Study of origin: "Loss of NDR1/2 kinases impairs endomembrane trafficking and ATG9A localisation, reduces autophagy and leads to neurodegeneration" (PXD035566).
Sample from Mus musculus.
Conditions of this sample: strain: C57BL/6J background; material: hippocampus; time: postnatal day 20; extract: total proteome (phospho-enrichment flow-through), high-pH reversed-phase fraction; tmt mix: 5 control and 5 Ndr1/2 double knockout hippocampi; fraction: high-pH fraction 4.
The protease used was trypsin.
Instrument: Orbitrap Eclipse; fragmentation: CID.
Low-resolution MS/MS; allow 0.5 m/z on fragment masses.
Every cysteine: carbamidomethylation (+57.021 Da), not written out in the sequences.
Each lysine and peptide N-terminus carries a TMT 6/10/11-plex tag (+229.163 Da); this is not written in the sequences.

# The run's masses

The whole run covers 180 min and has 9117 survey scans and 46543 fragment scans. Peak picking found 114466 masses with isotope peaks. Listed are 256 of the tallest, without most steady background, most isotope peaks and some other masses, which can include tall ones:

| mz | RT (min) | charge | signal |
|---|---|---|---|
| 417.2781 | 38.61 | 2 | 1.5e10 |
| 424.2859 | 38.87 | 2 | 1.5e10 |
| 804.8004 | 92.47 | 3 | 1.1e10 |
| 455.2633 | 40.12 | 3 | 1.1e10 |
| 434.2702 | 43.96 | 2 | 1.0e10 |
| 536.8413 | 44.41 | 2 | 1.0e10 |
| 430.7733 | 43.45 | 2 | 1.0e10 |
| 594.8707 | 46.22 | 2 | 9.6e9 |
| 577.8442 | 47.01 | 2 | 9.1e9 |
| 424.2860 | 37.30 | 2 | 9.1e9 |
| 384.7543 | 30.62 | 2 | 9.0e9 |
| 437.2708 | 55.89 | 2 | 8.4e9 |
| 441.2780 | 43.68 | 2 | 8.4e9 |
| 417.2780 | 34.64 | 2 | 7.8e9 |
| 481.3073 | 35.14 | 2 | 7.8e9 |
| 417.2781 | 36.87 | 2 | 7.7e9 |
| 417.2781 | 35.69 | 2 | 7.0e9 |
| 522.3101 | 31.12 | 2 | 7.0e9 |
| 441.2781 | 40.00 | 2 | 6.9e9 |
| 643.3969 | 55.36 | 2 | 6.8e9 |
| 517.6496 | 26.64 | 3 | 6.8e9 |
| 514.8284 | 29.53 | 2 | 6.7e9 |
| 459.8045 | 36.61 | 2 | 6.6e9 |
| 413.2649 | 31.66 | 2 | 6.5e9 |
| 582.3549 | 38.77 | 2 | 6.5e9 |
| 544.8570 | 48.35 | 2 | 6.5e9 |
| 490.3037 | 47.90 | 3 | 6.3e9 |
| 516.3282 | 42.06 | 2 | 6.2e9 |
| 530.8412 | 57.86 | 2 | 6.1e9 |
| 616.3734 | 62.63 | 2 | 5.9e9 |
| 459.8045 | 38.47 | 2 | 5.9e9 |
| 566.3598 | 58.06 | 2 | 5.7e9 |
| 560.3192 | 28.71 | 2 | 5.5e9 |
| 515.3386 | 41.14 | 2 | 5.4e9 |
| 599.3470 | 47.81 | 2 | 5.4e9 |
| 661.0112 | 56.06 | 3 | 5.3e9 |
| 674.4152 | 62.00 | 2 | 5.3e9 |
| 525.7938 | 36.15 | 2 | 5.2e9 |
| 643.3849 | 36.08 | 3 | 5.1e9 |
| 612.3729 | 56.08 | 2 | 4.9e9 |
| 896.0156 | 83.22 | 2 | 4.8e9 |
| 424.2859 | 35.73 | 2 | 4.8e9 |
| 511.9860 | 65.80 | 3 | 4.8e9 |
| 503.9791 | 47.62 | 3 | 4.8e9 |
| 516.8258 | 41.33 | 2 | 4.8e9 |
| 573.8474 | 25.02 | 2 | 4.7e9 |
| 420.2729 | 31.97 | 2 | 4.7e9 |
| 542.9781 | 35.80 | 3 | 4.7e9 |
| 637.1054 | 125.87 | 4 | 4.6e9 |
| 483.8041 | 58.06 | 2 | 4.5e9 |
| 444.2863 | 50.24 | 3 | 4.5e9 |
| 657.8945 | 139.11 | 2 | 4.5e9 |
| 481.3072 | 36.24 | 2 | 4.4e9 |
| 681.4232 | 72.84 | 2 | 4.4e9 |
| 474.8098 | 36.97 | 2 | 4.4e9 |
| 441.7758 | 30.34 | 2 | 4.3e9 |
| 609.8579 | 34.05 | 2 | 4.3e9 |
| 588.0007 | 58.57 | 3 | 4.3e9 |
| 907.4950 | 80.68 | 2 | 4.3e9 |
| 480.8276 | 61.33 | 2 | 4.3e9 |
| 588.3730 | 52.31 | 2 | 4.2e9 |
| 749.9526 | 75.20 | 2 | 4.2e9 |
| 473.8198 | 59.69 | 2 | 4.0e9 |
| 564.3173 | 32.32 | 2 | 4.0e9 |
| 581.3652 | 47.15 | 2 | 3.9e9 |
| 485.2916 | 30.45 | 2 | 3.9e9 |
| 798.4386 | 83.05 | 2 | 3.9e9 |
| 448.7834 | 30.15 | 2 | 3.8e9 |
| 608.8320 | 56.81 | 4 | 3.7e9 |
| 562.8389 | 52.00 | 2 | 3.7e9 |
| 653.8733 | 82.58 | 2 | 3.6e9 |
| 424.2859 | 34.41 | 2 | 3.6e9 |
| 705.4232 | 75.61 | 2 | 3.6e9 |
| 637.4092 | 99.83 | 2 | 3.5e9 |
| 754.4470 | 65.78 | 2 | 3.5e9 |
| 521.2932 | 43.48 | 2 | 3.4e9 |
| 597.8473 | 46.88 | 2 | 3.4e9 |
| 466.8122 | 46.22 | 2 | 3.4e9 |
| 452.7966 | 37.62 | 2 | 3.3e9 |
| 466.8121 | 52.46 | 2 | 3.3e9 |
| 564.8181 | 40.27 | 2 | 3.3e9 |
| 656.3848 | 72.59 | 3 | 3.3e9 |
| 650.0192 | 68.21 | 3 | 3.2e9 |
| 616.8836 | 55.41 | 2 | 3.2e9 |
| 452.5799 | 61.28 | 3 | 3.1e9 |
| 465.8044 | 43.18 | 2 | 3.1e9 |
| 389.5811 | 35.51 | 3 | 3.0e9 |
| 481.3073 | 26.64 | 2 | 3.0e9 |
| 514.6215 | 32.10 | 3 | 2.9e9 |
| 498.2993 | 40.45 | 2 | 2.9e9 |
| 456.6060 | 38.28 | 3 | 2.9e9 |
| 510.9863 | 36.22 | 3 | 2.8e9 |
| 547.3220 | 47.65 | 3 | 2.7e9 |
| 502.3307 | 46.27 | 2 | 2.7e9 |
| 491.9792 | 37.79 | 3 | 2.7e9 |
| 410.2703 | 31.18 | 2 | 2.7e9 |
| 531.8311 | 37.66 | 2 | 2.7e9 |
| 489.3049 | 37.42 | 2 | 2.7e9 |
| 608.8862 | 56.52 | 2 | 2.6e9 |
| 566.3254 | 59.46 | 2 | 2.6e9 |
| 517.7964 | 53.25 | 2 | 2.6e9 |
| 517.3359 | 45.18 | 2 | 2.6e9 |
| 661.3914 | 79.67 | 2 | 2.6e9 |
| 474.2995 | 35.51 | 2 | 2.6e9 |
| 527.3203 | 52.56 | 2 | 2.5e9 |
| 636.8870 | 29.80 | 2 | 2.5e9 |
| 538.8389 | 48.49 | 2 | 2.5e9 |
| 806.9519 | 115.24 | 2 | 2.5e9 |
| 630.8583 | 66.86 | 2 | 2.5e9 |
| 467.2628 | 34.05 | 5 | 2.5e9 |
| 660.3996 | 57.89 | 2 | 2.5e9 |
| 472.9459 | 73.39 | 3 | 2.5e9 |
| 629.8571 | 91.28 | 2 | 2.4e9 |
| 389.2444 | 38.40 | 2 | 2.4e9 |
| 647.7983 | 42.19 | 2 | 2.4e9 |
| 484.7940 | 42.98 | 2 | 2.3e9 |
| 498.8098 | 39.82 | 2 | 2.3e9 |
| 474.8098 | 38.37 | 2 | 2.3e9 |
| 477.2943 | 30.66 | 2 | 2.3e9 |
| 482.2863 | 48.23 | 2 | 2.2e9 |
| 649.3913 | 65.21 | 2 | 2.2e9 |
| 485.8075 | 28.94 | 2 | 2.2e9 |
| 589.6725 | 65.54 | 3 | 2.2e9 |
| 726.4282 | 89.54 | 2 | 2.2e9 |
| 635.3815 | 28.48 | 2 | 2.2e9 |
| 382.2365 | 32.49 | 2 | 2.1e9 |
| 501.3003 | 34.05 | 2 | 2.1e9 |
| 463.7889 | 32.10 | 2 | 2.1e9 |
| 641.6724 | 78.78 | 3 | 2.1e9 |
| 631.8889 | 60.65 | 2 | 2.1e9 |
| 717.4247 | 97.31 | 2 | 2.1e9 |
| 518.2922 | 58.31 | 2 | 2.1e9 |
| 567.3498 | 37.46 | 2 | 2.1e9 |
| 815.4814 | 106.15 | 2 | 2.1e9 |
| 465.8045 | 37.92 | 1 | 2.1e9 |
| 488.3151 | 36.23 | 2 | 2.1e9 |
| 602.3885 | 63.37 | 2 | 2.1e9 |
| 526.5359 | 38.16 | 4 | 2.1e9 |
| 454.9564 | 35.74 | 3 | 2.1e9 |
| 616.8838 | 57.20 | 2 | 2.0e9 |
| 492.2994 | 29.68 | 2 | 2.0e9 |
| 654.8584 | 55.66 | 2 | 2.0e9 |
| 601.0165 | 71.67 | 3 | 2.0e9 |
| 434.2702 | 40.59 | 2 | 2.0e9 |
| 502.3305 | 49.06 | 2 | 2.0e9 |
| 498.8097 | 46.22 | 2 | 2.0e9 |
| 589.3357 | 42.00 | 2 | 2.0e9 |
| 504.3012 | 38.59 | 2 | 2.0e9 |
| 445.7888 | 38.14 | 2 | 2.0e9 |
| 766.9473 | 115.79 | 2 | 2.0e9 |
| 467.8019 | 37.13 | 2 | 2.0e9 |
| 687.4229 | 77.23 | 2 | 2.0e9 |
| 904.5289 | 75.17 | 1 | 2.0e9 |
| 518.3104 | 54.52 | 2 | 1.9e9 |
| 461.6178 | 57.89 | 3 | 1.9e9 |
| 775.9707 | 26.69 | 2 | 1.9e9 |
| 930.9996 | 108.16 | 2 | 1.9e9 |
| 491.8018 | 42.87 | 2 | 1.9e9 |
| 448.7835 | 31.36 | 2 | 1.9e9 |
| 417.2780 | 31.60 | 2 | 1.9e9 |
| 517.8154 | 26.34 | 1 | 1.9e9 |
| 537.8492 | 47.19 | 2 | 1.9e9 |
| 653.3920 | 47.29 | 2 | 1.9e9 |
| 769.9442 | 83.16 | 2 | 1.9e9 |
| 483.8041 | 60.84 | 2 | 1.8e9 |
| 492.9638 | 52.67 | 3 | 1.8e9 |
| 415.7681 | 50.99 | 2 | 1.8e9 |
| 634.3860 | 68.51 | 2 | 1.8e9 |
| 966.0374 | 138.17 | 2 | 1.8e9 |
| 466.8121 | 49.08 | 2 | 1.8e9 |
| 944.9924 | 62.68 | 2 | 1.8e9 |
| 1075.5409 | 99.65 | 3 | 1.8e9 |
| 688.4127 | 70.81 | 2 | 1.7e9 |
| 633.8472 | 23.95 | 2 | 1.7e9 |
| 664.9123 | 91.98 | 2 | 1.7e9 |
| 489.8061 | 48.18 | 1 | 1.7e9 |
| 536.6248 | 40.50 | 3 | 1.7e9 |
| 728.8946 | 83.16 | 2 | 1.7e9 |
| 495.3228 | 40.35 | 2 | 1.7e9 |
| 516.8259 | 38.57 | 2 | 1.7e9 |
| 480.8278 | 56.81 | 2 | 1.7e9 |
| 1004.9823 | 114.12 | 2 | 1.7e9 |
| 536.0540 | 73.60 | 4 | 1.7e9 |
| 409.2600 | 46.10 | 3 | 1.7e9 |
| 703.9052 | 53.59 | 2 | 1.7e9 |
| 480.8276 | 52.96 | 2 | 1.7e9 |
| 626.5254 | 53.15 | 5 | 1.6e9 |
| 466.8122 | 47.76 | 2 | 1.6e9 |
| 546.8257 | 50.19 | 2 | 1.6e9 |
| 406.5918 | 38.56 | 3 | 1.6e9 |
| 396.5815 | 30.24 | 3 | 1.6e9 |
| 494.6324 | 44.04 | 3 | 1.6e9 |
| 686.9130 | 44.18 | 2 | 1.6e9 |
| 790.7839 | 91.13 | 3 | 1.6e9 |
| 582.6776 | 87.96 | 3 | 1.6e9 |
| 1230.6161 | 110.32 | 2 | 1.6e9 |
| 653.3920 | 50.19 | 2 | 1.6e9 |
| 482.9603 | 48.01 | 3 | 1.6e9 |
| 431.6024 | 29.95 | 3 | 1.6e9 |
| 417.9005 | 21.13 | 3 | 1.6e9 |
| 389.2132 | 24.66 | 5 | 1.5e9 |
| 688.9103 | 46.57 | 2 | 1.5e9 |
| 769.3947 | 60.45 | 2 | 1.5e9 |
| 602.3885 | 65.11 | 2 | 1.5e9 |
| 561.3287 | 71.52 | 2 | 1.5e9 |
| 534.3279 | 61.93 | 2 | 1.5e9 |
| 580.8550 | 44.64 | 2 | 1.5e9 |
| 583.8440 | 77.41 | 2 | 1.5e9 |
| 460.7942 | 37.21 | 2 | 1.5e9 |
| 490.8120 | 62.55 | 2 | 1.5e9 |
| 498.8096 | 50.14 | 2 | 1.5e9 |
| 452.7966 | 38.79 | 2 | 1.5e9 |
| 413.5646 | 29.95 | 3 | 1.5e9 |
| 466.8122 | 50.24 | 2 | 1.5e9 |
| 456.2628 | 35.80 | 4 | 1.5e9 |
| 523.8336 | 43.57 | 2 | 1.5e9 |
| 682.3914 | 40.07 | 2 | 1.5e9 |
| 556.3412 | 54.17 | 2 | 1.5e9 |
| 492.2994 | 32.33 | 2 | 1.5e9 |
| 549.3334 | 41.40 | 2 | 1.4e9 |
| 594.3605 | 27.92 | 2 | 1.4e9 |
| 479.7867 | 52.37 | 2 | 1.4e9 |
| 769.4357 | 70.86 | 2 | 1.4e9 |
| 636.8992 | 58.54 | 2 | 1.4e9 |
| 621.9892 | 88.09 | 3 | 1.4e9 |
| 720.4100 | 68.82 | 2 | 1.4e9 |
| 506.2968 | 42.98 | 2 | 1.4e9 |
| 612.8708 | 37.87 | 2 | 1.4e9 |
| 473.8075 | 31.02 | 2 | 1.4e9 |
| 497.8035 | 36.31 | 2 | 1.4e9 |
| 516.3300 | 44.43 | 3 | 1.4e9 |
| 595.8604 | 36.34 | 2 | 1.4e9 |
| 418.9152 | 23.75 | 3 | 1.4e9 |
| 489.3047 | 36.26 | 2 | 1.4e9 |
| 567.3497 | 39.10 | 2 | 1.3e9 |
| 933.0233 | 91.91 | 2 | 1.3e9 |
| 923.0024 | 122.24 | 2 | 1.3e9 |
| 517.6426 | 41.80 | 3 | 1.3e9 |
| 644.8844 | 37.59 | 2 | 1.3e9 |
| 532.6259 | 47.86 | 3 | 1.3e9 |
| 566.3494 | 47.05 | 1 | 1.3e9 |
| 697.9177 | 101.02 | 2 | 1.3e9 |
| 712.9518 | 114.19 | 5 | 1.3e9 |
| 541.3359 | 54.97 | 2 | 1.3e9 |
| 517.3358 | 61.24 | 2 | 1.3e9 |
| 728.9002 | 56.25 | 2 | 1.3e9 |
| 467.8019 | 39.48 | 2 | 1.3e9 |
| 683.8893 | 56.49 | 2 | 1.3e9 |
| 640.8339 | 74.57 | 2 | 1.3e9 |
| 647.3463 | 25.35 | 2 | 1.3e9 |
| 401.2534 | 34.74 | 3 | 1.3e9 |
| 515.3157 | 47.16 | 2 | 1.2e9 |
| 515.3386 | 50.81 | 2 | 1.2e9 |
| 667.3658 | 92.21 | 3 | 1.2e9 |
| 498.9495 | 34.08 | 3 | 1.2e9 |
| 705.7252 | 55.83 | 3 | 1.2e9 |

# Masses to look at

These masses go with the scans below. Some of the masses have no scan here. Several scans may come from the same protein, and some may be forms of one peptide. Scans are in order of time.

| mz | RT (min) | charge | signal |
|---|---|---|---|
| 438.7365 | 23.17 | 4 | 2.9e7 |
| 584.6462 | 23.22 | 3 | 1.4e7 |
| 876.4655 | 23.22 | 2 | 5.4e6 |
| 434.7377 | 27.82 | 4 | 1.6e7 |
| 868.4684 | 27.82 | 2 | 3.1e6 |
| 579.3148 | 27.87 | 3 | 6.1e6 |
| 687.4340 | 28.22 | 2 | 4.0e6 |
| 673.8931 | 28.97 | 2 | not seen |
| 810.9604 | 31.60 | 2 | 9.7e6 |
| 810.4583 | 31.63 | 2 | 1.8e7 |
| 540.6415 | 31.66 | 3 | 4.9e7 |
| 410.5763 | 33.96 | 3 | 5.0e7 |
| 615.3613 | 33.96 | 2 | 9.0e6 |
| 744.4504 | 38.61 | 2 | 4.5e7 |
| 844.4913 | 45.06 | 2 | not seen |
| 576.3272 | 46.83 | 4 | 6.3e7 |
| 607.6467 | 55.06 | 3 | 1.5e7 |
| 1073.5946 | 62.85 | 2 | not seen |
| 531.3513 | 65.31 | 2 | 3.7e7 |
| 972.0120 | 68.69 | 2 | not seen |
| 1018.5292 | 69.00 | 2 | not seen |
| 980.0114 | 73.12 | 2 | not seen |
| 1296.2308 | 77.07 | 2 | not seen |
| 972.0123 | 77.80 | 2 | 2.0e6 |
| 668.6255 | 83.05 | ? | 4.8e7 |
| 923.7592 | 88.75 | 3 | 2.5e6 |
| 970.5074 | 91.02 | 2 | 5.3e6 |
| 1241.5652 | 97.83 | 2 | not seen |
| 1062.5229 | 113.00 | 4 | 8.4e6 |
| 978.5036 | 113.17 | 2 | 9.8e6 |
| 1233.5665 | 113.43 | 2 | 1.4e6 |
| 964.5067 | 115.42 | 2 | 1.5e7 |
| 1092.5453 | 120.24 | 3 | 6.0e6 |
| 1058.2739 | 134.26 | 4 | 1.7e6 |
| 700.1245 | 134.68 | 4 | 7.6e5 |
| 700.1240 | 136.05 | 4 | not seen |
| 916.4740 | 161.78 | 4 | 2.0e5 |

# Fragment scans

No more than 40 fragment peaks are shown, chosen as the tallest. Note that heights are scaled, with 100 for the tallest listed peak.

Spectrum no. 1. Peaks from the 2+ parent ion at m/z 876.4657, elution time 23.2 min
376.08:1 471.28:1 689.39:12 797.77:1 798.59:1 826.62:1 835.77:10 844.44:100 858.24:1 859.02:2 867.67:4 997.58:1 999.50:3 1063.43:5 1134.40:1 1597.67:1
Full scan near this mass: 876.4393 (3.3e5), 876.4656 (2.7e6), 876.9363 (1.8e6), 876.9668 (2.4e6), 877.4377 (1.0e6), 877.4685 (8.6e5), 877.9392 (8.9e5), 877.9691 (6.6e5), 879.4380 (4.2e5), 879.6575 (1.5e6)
Proposed peptides:
1) QLM(+15.99)HNGHPSEK, 90%
Protein: Spectrin beta chain, non-erythrocytic 1 (Sptbn1, Q62261)
Interpreted peaks: 471.28 [b2] | 689.39 [y4] | 867.67 [prec-H2O++] | 1063.43 [b7]

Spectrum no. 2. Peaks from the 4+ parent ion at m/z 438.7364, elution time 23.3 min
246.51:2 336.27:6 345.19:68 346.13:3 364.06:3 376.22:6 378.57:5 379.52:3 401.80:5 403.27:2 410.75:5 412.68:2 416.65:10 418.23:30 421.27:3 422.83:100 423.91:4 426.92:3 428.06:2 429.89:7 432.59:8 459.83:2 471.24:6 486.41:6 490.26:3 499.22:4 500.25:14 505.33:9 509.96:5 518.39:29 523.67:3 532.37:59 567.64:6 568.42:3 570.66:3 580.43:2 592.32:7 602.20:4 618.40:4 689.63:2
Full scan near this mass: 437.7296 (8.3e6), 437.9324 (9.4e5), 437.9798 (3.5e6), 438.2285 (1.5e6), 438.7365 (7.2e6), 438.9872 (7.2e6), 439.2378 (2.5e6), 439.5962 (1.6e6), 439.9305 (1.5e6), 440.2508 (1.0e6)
Proposed peptides:
1) QLM(+15.99)HNGHPSEK, 99%
Protein: Spectrin beta chain, non-erythrocytic 1 (Sptbn1, Q62261)
Interpreted peaks: 345.19 [y4++] | 376.22 [y1] | 416.65 [b9+++] | 471.24 [b2] | 499.22 [y7++] | 505.33 [y2] | 532.37 [b7++] | 592.32 [y3] | 618.40 [b3]

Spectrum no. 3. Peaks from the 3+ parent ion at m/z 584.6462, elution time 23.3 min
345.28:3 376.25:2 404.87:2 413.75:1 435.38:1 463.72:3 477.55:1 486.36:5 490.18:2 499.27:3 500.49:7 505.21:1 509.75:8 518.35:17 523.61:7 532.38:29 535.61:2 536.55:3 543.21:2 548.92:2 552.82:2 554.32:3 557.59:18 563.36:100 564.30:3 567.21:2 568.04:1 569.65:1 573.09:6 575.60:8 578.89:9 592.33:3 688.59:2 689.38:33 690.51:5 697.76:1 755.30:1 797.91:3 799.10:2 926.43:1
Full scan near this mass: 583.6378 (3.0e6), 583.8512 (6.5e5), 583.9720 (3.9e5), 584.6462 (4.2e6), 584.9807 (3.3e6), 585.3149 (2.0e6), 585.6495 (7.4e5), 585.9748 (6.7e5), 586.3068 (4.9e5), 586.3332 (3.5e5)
Same neutral mass as scan 2, at another charge and at about the same time. Shared peaks include that scan's b7++, y1, y3, y4++ and y7++.
Proposed peptides:
1) QLM(+15.99)HNGHPSEK, 99%
Protein: Spectrin beta chain, non-erythrocytic 1 (Sptbn1, Q62261)
Interpreted peaks: 345.28 [y4++] | 376.25 [y1] | 463.72 [b6++] | 499.27 [y7++] | 532.38 [b7++] | 578.89 [prec-H2O+++] | 592.33 [y3] | 689.38 [y4] | 690.51 [y4 iso1]

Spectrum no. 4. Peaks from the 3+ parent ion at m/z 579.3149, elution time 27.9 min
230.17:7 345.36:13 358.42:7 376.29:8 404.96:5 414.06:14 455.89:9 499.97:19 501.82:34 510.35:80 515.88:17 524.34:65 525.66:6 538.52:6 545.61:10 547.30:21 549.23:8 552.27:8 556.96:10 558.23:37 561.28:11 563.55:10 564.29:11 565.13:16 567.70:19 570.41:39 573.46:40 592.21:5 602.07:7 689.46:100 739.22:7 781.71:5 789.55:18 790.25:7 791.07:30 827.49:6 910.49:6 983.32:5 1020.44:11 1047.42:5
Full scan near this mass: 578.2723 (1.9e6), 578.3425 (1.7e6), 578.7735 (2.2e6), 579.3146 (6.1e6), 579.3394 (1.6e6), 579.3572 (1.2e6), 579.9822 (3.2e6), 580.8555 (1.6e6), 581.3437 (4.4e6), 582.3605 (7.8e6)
Against scan 2, this peptide measures about 15.99 Da lighter. The peaks in common include scan 2's y1, y3 and y4++. Moved by the same mass, divided by the ion's charge: scan 2's b7++ to 524.34.
Proposed peptides:
1) QLMHNGHPSEK, 99%
Protein: Spectrin beta chain, non-erythrocytic 1 (Sptbn1, Q62261)
Interpreted peaks: 345.36 [y4++] | 376.29 [y1] | 404.96 [y5-H2O++] | 414.06 [y5++] | 455.89 [b6++] | 524.34 [b7++] | 564.29 [b8-NH3++ or b8-H2O++] | 567.70 [y8++] | 592.21 [y3] | 689.46 [y4] | 739.22 [b4] | 910.49 [b6] | 1047.42 [b7]

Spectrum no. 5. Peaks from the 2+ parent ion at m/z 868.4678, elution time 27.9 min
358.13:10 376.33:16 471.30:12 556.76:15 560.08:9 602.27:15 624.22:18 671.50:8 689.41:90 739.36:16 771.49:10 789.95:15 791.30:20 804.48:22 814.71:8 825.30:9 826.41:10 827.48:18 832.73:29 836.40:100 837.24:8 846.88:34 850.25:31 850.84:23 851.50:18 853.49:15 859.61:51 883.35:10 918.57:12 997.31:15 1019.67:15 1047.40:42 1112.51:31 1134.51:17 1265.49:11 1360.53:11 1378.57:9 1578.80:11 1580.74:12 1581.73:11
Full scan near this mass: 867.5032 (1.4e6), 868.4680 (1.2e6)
Same neutral mass as scan 4, in a different charge state and at about the same time. Shared peaks include scan 4's b4, b7, y1 and y4.
Proposed peptides:
1) QLMHNGHPSEK, 99%
Protein: Spectrin beta chain, non-erythrocytic 1 (Sptbn1, Q62261)
Interpreted peaks: 358.13 [b1] | 376.33 [y1] | 471.30 [b2] | 602.27 [b3] | 624.22 [y9-H2O++] | 689.41 [y4] | 739.36 [b4] | 826.41 [y5] | 836.40 [b5-NH3] | 837.24 [b5-NH3 iso1] | 853.49 [b5] | 859.61 [prec-H2O++] | 883.35 [y6] | 1047.40 [b7] | 1134.51 [y8] | 1265.49 [y9] | 1360.53 [b10] | 1378.57 [y10]

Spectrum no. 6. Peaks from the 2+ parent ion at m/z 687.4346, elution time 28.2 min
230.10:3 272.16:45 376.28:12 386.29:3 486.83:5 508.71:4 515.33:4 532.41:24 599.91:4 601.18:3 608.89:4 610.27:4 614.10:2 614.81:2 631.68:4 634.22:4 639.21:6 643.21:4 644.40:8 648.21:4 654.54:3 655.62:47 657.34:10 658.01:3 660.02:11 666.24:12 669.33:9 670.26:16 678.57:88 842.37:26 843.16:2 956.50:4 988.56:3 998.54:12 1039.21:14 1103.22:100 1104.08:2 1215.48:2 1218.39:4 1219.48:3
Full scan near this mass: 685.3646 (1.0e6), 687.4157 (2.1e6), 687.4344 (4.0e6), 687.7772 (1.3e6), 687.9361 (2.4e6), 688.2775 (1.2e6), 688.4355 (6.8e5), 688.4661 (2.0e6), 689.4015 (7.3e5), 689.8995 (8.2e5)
Proposed peptides:
1) RELVDRK, 75%
2) REIVDRK, 10%
3) something unlisted, 15%
Protein: Spectrin beta chain, non-erythrocytic 1 (Sptbn1, Q62261) (or a close relative)
Interpreted peaks (first sequence): 376.28 [y1] | 386.29 [b1] | 532.41 [y2] | 610.27 [b3-H2O] | 678.57 [prec-H2O++] | 842.37 [b5] | 988.56 [y6] | 998.54 [b6]

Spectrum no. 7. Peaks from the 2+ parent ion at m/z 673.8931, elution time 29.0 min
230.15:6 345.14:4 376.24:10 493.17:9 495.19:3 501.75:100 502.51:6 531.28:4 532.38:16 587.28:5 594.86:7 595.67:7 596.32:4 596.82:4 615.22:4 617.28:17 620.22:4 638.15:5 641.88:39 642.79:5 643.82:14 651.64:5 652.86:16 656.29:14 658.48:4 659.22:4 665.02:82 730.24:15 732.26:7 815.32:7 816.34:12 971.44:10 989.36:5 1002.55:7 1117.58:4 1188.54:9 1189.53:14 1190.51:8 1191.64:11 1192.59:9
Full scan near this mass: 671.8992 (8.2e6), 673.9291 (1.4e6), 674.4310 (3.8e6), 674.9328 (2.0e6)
Proposed peptides:
1) DNRDLQK, 85%
2) something unlisted, 15%
Protein: Spectrin beta chain, non-erythrocytic 1 (Sptbn1, Q62261)
Interpreted peaks: 345.14 [b1] | 376.24 [y1] | 493.17 [y6-H2O++ or y6-NH3++] | 501.75 [y6++] | 587.28 [a3] | 615.22 [b3] | 617.28 [y3] | 665.02 [prec-H2O++] | 730.24 [b4] | 732.26 [y4] | 815.32 [a5] | 971.44 [b6] | 1002.55 [y6]

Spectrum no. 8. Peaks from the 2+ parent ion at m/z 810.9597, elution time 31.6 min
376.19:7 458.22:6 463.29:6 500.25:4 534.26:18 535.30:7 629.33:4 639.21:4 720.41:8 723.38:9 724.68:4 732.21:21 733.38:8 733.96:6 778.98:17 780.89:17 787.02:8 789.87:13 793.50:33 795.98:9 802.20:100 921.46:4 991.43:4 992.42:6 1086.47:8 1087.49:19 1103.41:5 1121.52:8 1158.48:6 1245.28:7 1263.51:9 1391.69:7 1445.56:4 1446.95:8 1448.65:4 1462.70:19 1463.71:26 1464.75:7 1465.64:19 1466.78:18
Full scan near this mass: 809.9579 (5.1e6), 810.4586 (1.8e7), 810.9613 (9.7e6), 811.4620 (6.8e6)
Proposed peptides:
1) NREASLGEASK via the M+1 peak, 99%
Protein: Spectrin beta chain, non-erythrocytic 1 (Sptbn1, Q62261)
Interpreted peaks: 376.19 [y1] | 463.29 [y2] | 500.25 [b2] | 534.26 [y3] | 535.30 [y3 iso1] | 629.33 [b3] | 720.41 [y5] | 802.20 [prec-NH3++] | 991.43 [y8] | 1086.47 [b8] | 1103.41 [y9-NH3]

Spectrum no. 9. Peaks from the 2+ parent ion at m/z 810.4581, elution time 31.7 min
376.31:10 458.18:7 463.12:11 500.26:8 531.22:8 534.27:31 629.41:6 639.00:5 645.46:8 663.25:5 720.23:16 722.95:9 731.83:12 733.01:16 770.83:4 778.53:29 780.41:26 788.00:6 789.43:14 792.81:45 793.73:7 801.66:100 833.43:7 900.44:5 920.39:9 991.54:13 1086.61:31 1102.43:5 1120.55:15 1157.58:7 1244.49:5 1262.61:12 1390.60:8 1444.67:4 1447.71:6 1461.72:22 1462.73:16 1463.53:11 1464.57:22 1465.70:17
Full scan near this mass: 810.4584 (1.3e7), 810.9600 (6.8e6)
Proposed peptides:
1) NREASLGEASK, 99%
Protein: Spectrin beta chain, non-erythrocytic 1 (Sptbn1, Q62261)
Interpreted peaks: 376.31 [y1] | 463.12 [y2] | 500.26 [b2] | 534.27 [y3] | 629.41 [b3] | 639.00 [y10++] | 645.46 [y4-H2O] | 663.25 [y4] | 720.23 [y5] | 801.66 [prec-H2O++] | 833.43 [y6] | 900.44 [b6] | 920.39 [y7] | 991.54 [y8] | 1086.61 [b8] | 1102.43 [y9-H2O] | 1120.55 [y9] | 1157.58 [b9] | 1244.49 [b10]

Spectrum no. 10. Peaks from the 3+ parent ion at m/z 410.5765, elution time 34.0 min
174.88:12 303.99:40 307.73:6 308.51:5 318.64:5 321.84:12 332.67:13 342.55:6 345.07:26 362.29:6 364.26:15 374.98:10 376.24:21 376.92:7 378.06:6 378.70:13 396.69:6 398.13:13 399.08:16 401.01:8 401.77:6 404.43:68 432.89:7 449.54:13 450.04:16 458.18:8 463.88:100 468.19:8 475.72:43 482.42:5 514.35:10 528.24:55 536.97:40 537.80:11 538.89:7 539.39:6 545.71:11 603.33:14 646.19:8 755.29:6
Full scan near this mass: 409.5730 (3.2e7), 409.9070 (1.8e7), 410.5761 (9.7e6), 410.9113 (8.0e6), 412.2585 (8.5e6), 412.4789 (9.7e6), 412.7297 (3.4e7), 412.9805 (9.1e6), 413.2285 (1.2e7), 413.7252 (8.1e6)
Proposed peptides:
1) GRLAGIEER, 95%
Protein: Spectrin beta chain, non-erythrocytic 1 (Sptbn1, Q62261)
Interpreted peaks: 174.88 [y1] | 303.99 [y2] | 342.55 [b5++] | 399.08 [b6++] | 404.43 [prec-H2O+++] | 432.89 [y3] | 463.88 [b7++] | 528.24 [a3 or b8++] | 603.33 [y5]

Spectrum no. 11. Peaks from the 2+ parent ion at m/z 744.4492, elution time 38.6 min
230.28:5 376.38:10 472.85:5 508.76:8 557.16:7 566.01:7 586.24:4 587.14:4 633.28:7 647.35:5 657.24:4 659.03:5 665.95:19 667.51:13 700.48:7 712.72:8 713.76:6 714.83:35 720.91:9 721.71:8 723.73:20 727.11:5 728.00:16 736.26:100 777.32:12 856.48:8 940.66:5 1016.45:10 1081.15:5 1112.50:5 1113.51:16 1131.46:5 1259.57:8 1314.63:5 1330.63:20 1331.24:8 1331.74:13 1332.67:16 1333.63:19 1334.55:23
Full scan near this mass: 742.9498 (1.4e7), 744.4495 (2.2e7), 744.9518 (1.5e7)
Proposed peptides:
1) NELIRQEK, 85%
2) something unlisted, 15%
Protein: Spectrin beta chain, non-erythrocytic 1 (Sptbn1, Q62261)
Interpreted peaks: 376.38 [y1] | 508.76 [y6++] | 586.24 [b3] | 633.28 [y3] | 736.26 [prec-NH3++] | 1112.50 [b7]

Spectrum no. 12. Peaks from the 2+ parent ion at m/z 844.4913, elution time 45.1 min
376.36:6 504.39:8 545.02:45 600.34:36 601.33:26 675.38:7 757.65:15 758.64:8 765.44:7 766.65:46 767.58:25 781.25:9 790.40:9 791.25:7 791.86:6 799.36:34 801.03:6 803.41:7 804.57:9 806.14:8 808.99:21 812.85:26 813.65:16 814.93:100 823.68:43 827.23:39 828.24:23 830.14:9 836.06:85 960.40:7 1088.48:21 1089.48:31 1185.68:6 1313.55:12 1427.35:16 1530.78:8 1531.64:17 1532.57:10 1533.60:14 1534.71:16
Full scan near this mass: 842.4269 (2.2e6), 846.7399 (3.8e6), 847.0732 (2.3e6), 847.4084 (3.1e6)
Proposed peptides:
1) ALADEREAVQK, 90%
Protein: Spectrin beta chain, non-erythrocytic 1 (Sptbn1, Q62261)
Interpreted peaks: 376.36 [y1] | 504.39 [y2] | 545.02 [y7++] | 600.34 [b4] | 803.41 [y5] | 1088.48 [y7] | 1185.68 [y8-H2O]

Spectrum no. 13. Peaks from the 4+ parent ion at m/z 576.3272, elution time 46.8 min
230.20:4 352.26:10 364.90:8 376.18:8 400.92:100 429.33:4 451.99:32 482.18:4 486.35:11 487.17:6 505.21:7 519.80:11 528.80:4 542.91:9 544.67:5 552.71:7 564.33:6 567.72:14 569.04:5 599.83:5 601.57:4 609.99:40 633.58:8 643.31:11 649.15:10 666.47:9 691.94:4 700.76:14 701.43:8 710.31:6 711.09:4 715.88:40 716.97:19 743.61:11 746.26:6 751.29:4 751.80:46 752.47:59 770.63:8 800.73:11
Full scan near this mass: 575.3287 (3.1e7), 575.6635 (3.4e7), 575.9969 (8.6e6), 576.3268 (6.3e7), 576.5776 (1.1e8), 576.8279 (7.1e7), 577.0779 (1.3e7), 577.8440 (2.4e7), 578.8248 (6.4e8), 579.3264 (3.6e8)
Proposed peptides:
1) RLVSDGNINSDRIQEK, 99%
Protein: Spectrin beta chain, non-erythrocytic 1 (Sptbn1, Q62261)
Interpreted peaks: 376.18 [y1] | 400.92 [b5++] | 429.33 [b6++] | 451.99 [y5++] | 486.35 [b7++] | 505.21 [y2] | 519.80 [b12+++] | 542.91 [b8++] | 599.83 [b9++] | 609.99 [y8++] | 633.58 [y3] | 643.31 [b10++ or b15+++] | 666.47 [y9++] | 700.76 [b11++] | 751.80 [y11++] | 800.73 [y12-H2O++ or b5]

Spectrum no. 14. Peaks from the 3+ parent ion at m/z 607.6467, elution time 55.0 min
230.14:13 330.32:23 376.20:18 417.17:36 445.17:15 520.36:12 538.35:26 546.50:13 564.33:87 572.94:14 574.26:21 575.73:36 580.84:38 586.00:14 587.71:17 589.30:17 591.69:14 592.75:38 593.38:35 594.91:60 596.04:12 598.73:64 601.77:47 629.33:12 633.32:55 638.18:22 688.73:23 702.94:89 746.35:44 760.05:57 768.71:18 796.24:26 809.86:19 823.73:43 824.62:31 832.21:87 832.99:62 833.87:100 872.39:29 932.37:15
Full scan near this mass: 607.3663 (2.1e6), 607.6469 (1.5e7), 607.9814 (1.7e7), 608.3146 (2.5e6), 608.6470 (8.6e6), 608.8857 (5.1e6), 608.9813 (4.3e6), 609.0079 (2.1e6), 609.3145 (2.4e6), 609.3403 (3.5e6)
Proposed peptides:
1) AAMRETWLSENQR, 99%
Protein: Spectrin beta chain, non-erythrocytic 1 (Sptbn1, Q62261)
Interpreted peaks: 330.32 [b4++] | 417.17 [y3] | 445.17 [b6++] | 538.35 [b7++] | 572.94 [y9-H2O++] | 586.00 [b8-H2O++] | 594.91 [b8++] | 601.77 [prec-H2O+++] | 629.33 [b9-H2O++] | 633.32 [y5] | 638.18 [b9++] | 702.94 [b10++] | 746.35 [y6] | 760.05 [b11++] | 823.73 [b12++] | 932.37 [y7]

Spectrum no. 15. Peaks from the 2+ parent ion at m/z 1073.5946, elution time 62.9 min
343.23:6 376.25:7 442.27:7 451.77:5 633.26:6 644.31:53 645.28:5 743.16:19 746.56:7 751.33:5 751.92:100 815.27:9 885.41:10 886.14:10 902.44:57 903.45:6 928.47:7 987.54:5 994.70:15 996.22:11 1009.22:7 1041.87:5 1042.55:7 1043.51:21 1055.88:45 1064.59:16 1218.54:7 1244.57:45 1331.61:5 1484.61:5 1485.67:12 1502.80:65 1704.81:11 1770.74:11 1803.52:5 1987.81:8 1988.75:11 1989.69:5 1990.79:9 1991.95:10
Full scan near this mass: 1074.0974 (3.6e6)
Compared with scan 13, the neutral mass is about 156.11 Da lighter. Shared peaks include scan 13's y1, y3 and y11++.
Proposed peptides:
1) LVSDGNINSDRIQEK, 99%
Protein: Spectrin beta chain, non-erythrocytic 1 (Sptbn1, Q62261)
Interpreted peaks: 343.23 [b1] | 376.25 [y1] | 442.27 [b2] | 633.26 [y3] | 644.31 [b4] | 645.28 [b4 iso1] | 743.16 [y11-H2O++] | 746.56 [y4] | 751.92 [y11++] | 815.27 [b6] | 885.41 [y5-NH3] | 886.14 [b14++] | 902.44 [y5] | 903.45 [y5 iso1] | 928.47 [b7] | 1042.55 [b8] | 1064.59 [prec-H2O++] | 1218.54 [y8] | 1244.57 [b10] | 1331.61 [y9] | 1484.61 [y11-H2O] | 1485.67 [y11-NH3 or a12] | 1502.80 [y11] | 1704.81 [y13] | 1770.74 [b14]

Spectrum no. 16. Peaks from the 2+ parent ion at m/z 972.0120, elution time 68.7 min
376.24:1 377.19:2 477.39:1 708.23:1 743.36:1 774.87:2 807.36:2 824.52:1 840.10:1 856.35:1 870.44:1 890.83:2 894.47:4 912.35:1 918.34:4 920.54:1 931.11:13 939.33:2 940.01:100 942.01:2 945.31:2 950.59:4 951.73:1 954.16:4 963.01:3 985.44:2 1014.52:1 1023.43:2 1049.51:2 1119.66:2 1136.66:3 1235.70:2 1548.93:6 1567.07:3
Proposed peptides:
1) M(+15.99)W(+15.99)EVLESTTQTK, 40%
2) something unlisted, 60%
Protein: Spectrin beta chain, non-erythrocytic 1 (Sptbn1, Q62261), if the peptide is right
Interpreted peaks: 376.24 [y1] | 377.19 [b1] | 894.47 [y6] | 963.01 [prec-H2O++] | 1023.43 [y7] | 1049.51 [b6] | 1548.93 [y11-H2O]

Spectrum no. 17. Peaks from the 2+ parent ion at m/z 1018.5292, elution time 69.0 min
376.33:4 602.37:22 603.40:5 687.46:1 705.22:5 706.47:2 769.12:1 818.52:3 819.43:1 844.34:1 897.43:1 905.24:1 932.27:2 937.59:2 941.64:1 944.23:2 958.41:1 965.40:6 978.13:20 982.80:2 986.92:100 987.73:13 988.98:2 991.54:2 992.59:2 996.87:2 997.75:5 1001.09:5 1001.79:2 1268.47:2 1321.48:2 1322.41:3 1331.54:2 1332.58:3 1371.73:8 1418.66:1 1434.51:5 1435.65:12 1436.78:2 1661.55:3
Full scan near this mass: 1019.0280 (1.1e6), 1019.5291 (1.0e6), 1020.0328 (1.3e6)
Proposed peptides:
1) EQW(+31.99)LNNM(+15.99)QIPEK, 40%
2) something unlisted, 60%
Protein: Spectrin beta chain, non-erythrocytic 1 (Sptbn1, Q62261), if the peptide is right
Interpreted peaks: 376.33 [y1] | 602.37 [y3] | 603.40 [y3 iso1] | 705.22 [b3] | 818.52 [b4] | 819.43 [b4 iso1] | 932.27 [b5] | 1321.48 [b8] | 1331.54 [y9] | 1434.51 [b9]

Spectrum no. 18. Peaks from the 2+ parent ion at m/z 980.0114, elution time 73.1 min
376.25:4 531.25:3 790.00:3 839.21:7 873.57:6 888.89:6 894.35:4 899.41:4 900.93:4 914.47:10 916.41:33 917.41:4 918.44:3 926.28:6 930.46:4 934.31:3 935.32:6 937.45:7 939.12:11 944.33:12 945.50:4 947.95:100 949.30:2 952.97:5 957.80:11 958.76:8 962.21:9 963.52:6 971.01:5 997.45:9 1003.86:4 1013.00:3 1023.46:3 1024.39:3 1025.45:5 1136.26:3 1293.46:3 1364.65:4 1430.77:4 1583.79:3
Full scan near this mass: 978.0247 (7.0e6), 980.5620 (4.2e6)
Proposed peptides:
1) M(+15.99)W(+31.99)EVLESTTQTK, 40%
2) something unlisted, 60%
Protein: Spectrin beta chain, non-erythrocytic 1 (Sptbn1, Q62261), if the peptide is right
Interpreted peaks: 376.25 [y1] | 894.35 [y6] | 971.01 [prec-H2O++] | 1023.46 [y7] | 1364.65 [y10] | 1583.79 [b11]

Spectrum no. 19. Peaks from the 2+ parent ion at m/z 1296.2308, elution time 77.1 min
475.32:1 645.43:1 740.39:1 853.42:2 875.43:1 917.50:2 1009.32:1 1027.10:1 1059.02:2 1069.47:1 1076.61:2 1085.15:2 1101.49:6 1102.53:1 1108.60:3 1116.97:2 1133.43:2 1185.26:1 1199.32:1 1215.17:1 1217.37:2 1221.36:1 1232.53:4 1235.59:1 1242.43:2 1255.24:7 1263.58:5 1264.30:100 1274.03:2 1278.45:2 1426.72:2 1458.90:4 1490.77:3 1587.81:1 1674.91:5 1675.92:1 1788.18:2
Proposed peptides:
1) EGM(+15.99)QLISEKPETEAVVK, 99%
Protein: Spectrin beta chain, non-erythrocytic 1 (Sptbn1, Q62261)
Interpreted peaks: 475.32 [y2] | 645.43 [y4] | 917.50 [b6] | 1101.49 [y8] | 1102.53 [y8 iso1] | 1116.97 [y16++] | 1458.90 [y9] | 1490.77 [b9] | 1674.91 [y11] | 1675.92 [y11 iso1]

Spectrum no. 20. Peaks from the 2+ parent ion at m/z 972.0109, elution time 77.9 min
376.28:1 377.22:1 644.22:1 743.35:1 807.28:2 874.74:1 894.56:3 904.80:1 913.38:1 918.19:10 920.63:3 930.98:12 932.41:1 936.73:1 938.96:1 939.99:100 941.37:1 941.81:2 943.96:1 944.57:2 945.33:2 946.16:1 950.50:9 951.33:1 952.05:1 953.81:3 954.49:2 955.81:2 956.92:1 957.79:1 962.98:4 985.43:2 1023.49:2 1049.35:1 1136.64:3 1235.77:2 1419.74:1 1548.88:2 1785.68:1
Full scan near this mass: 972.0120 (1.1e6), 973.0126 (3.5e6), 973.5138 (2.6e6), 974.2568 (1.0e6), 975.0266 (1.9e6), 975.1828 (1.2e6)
Proposed peptides:
1) M(+15.99)W(+15.99)EVLESTTQTK, 40%
2) something unlisted, 60%
Protein: Spectrin beta chain, non-erythrocytic 1 (Sptbn1, Q62261), if the peptide is right
Interpreted peaks: 376.28 [y1] | 894.56 [y6] | 920.63 [b5] | 962.98 [prec-H2O++] | 1548.88 [y11-H2O]

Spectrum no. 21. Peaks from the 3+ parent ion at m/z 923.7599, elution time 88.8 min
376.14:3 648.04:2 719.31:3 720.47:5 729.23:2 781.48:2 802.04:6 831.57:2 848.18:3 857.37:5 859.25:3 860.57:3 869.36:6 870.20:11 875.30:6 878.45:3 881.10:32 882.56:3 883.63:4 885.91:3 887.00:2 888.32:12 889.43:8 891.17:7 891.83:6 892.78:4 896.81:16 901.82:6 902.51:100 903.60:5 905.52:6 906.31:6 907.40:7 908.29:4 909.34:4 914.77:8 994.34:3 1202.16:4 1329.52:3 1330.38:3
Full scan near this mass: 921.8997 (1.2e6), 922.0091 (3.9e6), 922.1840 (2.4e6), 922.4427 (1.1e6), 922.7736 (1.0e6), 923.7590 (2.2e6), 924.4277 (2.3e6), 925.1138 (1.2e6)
Proposed peptides:
1) M(+15.99)RDMGEM(+15.99)VTQGQTDAQYMFLR, 45%
2) M(+15.99)RDM(+15.99)GEMVTQGQTDAQYMFLR, 25%
3) MRDM(+15.99)GEM(+15.99)VTQGQTDAQYMFLR, 20%
Protein: Spectrin beta chain, non-erythrocytic 1 (Sptbn1, Q62261)
Interpreted peaks (first sequence): 857.37 [y6] | 902.51 [y15++] | 1329.52 [y11] | 1330.38 [y11 iso1]

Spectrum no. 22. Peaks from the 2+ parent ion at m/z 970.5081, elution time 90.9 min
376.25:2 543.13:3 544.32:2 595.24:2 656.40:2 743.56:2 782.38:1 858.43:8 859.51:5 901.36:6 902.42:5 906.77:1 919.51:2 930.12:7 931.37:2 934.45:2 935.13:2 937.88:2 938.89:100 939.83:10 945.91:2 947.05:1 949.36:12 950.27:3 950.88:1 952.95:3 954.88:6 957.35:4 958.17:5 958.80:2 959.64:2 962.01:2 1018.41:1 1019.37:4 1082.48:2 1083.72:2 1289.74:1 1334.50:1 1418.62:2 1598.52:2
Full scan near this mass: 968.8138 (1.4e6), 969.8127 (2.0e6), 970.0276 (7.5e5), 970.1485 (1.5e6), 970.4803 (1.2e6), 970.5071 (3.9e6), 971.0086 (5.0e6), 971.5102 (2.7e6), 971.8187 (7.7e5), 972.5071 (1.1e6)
Proposed peptides:
1) LAEISDVW(+15.99)EEM(+15.99)K, 40%
2) something unlisted, 60%
Protein: Spectrin beta chain, non-erythrocytic 1 (Sptbn1, Q62261), if the peptide is right
Interpreted peaks: 376.25 [y1] | 543.13 [b3] | 858.43 [b6] | 859.51 [b6 iso1] | 957.35 [b7]

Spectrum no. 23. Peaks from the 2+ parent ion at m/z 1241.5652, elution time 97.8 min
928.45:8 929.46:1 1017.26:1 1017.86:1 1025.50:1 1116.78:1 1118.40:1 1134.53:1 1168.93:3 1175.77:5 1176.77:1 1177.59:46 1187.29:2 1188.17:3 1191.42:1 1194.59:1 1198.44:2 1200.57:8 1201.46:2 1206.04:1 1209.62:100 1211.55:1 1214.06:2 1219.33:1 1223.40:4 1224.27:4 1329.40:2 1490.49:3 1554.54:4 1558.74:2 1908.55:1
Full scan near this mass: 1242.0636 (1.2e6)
Proposed peptides:
1) DM(+15.99)GEM(+15.99)VTQGQTDAQYMFLR, 60%
2) something unlisted, 40%
Protein: Spectrin beta chain, non-erythrocytic 1 (Sptbn1, Q62261), if the peptide is right
Interpreted peaks: 928.45 [y7] | 929.46 [y7 iso1] | 1329.40 [y11] | 1554.54 [b12]

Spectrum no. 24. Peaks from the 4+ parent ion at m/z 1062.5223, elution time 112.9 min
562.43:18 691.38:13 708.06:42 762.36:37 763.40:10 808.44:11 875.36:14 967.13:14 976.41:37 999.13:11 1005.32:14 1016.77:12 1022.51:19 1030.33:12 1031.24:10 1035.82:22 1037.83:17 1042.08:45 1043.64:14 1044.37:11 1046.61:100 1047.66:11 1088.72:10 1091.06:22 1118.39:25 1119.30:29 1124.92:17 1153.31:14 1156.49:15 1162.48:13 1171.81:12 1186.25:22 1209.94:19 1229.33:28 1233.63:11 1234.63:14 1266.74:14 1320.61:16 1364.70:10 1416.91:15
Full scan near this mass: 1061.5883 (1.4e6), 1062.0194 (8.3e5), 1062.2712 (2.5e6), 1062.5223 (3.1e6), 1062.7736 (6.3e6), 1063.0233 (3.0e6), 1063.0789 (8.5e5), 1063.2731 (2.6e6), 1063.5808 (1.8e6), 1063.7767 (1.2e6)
Proposed peptides:
1) DTGNIGQERVDTVNNM(+15.99)ADELINSGHSDAATIAEWK via the M+1 peak, 70%
2) DTGN(+0.98)IGQERVDTVNNM(+15.99)ADELINSGHSDAATIAEWK, 5%
3) something unlisted, 25%
Protein: Spectrin beta chain, non-erythrocytic 1 (Sptbn1, Q62261), if the peptide is right
Interpreted peaks (first sequence): 562.43 [y2] | 691.38 [y3] | 708.06 [b11++] | 762.36 [y4] | 763.40 [y4 iso1] | 875.36 [y5] | 976.41 [y6] | 1005.32 [b26+++] | 1035.82 [y17++] | 1043.64 [b27+++] | 1044.37 [b8] | 1088.72 [b18++] | 1091.06 [b29+++] | 1118.39 [y8] | 1153.31 [b19++] | 1209.94 [b20++] | 1233.63 [y9] | 1320.61 [y10] | 1416.91 [y24++]

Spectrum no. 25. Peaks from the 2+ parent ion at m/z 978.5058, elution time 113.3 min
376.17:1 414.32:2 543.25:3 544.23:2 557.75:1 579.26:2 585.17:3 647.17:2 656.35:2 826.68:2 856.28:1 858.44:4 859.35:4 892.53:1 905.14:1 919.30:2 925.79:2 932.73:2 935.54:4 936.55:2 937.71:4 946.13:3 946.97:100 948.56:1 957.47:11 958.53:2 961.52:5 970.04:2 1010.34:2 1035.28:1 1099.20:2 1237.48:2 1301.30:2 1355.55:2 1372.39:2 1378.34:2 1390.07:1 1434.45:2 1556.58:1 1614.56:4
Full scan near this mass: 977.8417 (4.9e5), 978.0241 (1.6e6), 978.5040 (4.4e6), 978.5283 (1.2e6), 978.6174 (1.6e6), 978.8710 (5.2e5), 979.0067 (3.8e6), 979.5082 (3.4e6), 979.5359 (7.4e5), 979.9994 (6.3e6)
Proposed peptides:
1) LAEISDVW(+31.99)EEM(+15.99)K, 40%
2) something unlisted, 60%
Protein: Spectrin beta chain, non-erythrocytic 1 (Sptbn1, Q62261), if the peptide is right
Interpreted peaks: 543.25 [b3] | 656.35 [b4] | 858.44 [b6] | 957.47 [b7] | 958.53 [b7 iso1]

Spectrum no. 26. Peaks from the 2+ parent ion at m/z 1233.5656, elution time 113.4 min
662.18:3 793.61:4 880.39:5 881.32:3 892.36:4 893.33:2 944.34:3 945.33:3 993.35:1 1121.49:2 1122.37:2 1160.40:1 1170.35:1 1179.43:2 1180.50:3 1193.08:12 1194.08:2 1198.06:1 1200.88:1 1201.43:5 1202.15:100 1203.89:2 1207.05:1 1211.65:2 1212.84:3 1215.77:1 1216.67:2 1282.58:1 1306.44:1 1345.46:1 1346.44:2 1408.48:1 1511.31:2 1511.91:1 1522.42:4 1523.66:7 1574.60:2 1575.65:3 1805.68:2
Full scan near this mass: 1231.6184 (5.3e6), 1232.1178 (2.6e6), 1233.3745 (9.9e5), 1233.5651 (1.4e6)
Proposed peptides:
1) DMGEMVTQGQTDAQYM(+15.99)FLR, 90%
Protein: Spectrin beta chain, non-erythrocytic 1 (Sptbn1, Q62261)
Interpreted peaks: 662.18 [b4] | 892.36 [b6] | 893.33 [b6 iso1] | 944.34 [y7] | 993.35 [b7] | 1522.42 [b12] | 1575.65 [b13-H2O]

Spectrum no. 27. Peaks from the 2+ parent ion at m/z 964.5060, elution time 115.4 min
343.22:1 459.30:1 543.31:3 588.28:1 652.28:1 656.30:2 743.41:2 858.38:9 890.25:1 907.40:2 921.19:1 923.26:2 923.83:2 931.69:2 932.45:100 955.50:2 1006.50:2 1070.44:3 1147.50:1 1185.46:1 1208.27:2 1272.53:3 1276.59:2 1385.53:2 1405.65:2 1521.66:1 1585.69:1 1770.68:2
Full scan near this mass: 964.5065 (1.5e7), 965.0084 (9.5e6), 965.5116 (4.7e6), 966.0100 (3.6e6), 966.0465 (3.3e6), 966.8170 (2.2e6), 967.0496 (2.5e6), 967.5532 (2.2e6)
Proposed peptides:
1) LAEISDVW(+3.99)EEM(+15.99)K, 85%
2) something unlisted, 15%
Protein: Spectrin beta chain, non-erythrocytic 1 (Sptbn1, Q62261)
Interpreted peaks: 343.22 [b1] | 543.31 [b3] | 652.28 [y3] | 656.30 [b4] | 743.41 [b5] | 858.38 [b6] | 955.50 [prec-H2O++] | 1070.44 [y6] | 1272.53 [y8] | 1276.59 [b9] | 1405.65 [b10]

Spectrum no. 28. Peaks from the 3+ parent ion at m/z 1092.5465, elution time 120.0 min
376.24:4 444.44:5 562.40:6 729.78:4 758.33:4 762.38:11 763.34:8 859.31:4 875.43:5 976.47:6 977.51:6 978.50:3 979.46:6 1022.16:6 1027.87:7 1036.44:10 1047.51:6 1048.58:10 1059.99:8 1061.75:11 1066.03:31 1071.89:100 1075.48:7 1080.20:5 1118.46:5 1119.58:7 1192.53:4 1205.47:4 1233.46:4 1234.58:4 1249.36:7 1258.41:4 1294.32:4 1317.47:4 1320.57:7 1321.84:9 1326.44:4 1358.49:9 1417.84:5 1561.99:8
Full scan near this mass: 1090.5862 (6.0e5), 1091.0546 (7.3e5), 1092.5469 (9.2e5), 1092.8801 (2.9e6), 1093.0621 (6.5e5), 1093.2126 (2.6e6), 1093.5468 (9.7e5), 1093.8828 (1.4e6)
Proposed peptides:
1) VDTVNNM(+15.99)ADELINSGHSDAATIAEWK, 99%
Protein: Spectrin beta chain, non-erythrocytic 1 (Sptbn1, Q62261)
Interpreted peaks: 376.24 [y1] | 562.40 [y2] | 758.33 [b5] | 762.38 [y4] | 875.43 [y5] | 976.47 [y6] | 1022.16 [b17++] | 1036.44 [y17++] | 1047.51 [y7] | 1118.46 [y8] | 1205.47 [b9] | 1233.46 [y9] | 1317.47 [b10-NH3] | 1320.57 [y10]

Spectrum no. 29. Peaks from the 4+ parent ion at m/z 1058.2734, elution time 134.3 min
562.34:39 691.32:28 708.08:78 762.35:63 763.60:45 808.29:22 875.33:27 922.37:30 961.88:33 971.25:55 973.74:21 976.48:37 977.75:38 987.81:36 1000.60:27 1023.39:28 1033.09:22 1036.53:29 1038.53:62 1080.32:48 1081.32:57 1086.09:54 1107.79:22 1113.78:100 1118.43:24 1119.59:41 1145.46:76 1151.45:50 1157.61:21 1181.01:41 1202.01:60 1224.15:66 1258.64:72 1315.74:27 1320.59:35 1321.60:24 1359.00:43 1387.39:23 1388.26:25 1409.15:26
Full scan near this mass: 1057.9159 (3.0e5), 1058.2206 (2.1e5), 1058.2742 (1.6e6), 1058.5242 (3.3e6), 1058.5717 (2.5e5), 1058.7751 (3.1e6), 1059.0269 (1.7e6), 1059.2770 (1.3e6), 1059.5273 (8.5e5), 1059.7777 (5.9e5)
Compared with scan 28, this peptide measures about 954.45 Da heavier. The peaks in common include that scan's y2, y4, y5, y6, y8, y10 and y17++.
Proposed peptides:
1) DTGNIGQERVDTVNNMADELINSGHSDAATIAEWK, 99%
Protein: Spectrin beta chain, non-erythrocytic 1 (Sptbn1, Q62261)
Interpreted peaks: 562.34 [y2] | 691.32 [y3] | 708.08 [b11++] | 762.35 [y4] | 808.29 [b13++] | 875.33 [y5] | 922.37 [b15++] | 976.48 [y6] | 977.75 [y25+++] | 987.81 [b16++] | 1023.39 [b17++] | 1036.53 [y17++] | 1080.32 [b18++] | 1118.43 [y8] | 1145.46 [b19++] | 1202.01 [b20++] | 1320.59 [y10] | 1321.60 [y10 iso1] | 1359.00 [b23++] | 1387.39 [b24++] | 1409.15 [y24++]

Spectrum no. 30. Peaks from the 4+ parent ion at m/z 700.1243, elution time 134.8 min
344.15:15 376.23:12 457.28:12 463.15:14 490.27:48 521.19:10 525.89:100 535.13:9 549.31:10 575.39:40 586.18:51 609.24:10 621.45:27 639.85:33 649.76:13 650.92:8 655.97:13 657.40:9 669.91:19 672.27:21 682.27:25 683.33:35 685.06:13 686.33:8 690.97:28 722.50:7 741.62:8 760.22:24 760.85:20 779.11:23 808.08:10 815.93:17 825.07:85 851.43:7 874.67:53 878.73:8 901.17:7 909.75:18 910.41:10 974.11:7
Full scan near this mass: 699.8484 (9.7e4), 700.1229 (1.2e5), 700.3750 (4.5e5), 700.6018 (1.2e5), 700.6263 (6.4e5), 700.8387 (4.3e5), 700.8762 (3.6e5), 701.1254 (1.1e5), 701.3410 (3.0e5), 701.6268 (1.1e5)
Proposed peptides:
1) HQ(+0.98)ILEQAVEDYAETVHQLSK, 90%
Protein: Spectrin beta chain, non-erythrocytic 1 (Sptbn1, Q62261)
Interpreted peaks: 376.23 [y1] | 463.15 [y2 or y10-H2O+++] | 490.27 [b6++] | 525.89 [b7++] | 575.39 [b8++] | 586.18 [y8++] | 609.24 [b3] | 621.45 [y9++] | 639.85 [b9++] | 722.50 [b4] | 741.62 [b17+++] | 760.85 [y11++] | 779.11 [b11++] | 825.07 [y12++] | 851.43 [b5] | 874.67 [y13++] | 878.73 [b13++] | 901.17 [y14-H2O++] | 910.41 [y14++] | 974.11 [y15++]

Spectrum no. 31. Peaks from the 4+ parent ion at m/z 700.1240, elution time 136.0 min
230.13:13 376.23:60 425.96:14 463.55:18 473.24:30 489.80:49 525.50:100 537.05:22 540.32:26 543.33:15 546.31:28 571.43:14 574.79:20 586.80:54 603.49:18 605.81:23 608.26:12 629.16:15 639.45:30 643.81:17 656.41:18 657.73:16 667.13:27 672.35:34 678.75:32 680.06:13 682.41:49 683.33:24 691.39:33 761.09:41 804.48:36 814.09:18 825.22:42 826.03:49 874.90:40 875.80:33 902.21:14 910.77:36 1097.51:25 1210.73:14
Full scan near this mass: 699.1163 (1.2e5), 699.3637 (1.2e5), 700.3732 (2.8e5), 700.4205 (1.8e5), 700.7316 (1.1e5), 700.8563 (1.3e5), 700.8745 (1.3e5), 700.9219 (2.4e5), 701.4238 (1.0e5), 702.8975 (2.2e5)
Same precursor as scan 30. A modification may sit on another residue here, which would move the fragments between the two sites. Shared peaks include that scan's b6++, b7++, b9++, y1, y11++, y12++, y13++ and y14++.
Proposed peptides:
1) HQILEQAVEDYAETVHQ(+0.98)LSK, 80%
2) something unlisted, 20%
Protein: Spectrin beta chain, non-erythrocytic 1 (Sptbn1, Q62261), if the peptide is right
Interpreted peaks: 376.23 [y1] | 425.96 [b5++] | 463.55 [y2 or y10-H2O+++] | 489.80 [b6++] | 525.50 [b7++] | 574.79 [b8++] | 608.26 [b3] | 639.45 [b9++] | 761.09 [y11++] | 814.09 [b12++] | 825.22 [y12++] | 874.90 [y13++] | 910.77 [y14++]

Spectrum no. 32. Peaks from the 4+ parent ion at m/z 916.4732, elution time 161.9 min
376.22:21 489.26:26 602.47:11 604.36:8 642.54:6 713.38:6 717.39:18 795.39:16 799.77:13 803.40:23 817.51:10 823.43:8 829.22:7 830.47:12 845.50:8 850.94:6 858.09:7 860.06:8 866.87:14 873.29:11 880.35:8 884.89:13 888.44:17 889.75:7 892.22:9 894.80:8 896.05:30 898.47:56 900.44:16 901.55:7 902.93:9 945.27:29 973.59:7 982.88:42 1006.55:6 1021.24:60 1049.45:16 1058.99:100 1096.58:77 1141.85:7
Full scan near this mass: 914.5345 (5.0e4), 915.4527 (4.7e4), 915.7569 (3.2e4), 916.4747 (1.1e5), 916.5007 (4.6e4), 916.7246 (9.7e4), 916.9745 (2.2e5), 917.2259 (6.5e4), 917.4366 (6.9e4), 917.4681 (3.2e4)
Proposed peptides:
1) RLEEASLLHQFQADADDIDAW(+31.99)M(+15.99)LDILK, 20%
2) RLEEASLLH(+15.99)QFQADADDIDAW(+31.99)MLDILK, 10%
3) something unlisted, 70%
Protein: Spectrin beta chain, non-erythrocytic 1 (Sptbn1, Q62261), if the peptide is right
Interpreted peaks (first sequence): 376.22 [y1] | 489.26 [y2] | 602.47 [y3] | 717.39 [y4] | 799.77 [b19+++] | 830.47 [y5] | 896.05 [b21+++] | 898.47 [y13++] | 945.27 [b22+++] | 1021.24 [b24+++] | 1058.99 [b25+++] | 1096.58 [b26+++]

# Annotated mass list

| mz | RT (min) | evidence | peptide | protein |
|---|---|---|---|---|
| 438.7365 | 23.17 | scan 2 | QLM(+15.99)HNGHPSEK | Sptbn1 |
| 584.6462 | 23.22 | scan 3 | QLM(+15.99)HNGHPSEK | Sptbn1 |
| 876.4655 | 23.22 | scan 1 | QLM(+15.99)HNGHPSEK | Sptbn1 |
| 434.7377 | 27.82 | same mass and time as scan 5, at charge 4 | QLMHNGHPSEK | Sptbn1 |
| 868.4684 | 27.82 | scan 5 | QLMHNGHPSEK | Sptbn1 |
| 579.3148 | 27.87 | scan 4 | QLMHNGHPSEK | Sptbn1 |
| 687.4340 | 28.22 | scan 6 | RELVDRK (I or L uncertain) | Sptbn1 (or a close relative) |
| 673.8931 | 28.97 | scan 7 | DNRDLQK | Sptbn1 |
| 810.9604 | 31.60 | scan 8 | NREASLGEASK via the M+1 peak | Sptbn1 |
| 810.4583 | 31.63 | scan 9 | NREASLGEASK | Sptbn1 |
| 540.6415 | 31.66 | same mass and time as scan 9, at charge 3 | NREASLGEASK | Sptbn1 |
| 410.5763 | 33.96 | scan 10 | GRLAGIEER | Sptbn1 |
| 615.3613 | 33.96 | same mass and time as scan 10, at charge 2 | GRLAGIEER | Sptbn1 |
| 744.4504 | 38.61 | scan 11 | NELIRQEK | Sptbn1 |
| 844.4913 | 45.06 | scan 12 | ALADEREAVQK | Sptbn1 |
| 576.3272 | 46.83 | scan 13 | RLVSDGNINSDRIQEK | Sptbn1 |
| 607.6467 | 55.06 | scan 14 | AAMRETWLSENQR | Sptbn1 |
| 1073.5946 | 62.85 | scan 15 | LVSDGNINSDRIQEK | Sptbn1 |
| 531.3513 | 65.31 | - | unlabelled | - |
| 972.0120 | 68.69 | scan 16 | M(+15.99)W(+15.99)EVLESTTQTK (only a guess) | Sptbn1, if the peptide is right |
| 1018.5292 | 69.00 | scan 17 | EQW(+31.99)LNNM(+15.99)QIPEK (only a guess) | Sptbn1, if the peptide is right |
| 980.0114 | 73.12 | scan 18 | M(+15.99)W(+31.99)EVLESTTQTK (only a guess) | Sptbn1, if the peptide is right |
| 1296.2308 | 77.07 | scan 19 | EGM(+15.99)QLISEKPETEAVVK | Sptbn1 |
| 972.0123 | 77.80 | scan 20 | M(+15.99)W(+15.99)EVLESTTQTK (only a guess) | Sptbn1, if the peptide is right |
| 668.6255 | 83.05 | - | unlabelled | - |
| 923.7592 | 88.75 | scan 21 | M(+15.99)RDMGEM(+15.99)VTQGQTDAQYMFLR (site uncertain) | Sptbn1 |
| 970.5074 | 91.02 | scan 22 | LAEISDVW(+15.99)EEM(+15.99)K (only a guess) | Sptbn1, if the peptide is right |
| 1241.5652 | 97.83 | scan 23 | DM(+15.99)GEM(+15.99)VTQGQTDAQYMFLR (uncertain) | Sptbn1, if the peptide is right |
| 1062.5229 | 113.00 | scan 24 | DTGNIGQERVDTVNNM(+15.99)ADELINSGHSDAATIAEWK via the M+1 peak (uncertain) | Sptbn1, if the peptide is right |
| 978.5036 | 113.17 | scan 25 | LAEISDVW(+31.99)EEM(+15.99)K (only a guess) | Sptbn1, if the peptide is right |
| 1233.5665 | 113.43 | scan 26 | DMGEMVTQGQTDAQYM(+15.99)FLR | Sptbn1 |
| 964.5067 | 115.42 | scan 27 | LAEISDVW(+3.99)EEM(+15.99)K | Sptbn1 |
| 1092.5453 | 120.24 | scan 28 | VDTVNNM(+15.99)ADELINSGHSDAATIAEWK | Sptbn1 |
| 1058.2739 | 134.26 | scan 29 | DTGNIGQERVDTVNNMADELINSGHSDAATIAEWK | Sptbn1 |
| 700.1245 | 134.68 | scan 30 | HQ(+0.98)ILEQAVEDYAETVHQLSK | Sptbn1 |
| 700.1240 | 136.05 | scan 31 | HQILEQAVEDYAETVHQ(+0.98)LSK (uncertain) | Sptbn1, if the peptide is right |
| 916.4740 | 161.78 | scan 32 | RLEEASLLHQFQADADDIDAW(+31.99)M(+15.99)LDILK (only a guess) | Sptbn1, if the peptide is right |

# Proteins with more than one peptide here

- Scans 1, 2, 3, 4, 5, 6, 7, 8, 9, 10, 11, 12, 13, 14, 15, 19, 21, 26, 27, 28, 29 and 30: 17 peptides of Spectrin beta chain, non-erythrocytic 1 (Sptbn1, Q62261). These scans cover residues 47-57, 412-419, 431-443, 822-830, 914-924, 941-947, 1037-1048, 1053-1063, 1121-1141, 1234-1249, 1273-1279, 1336-1352, 1634-1653 and 1746-1780 of its 2363 residues. 1 of the peptides could also come from a close relative. Scans 16, 17, 18, 20, 22, 23, 24, 25, 31 and 32 may belong here too.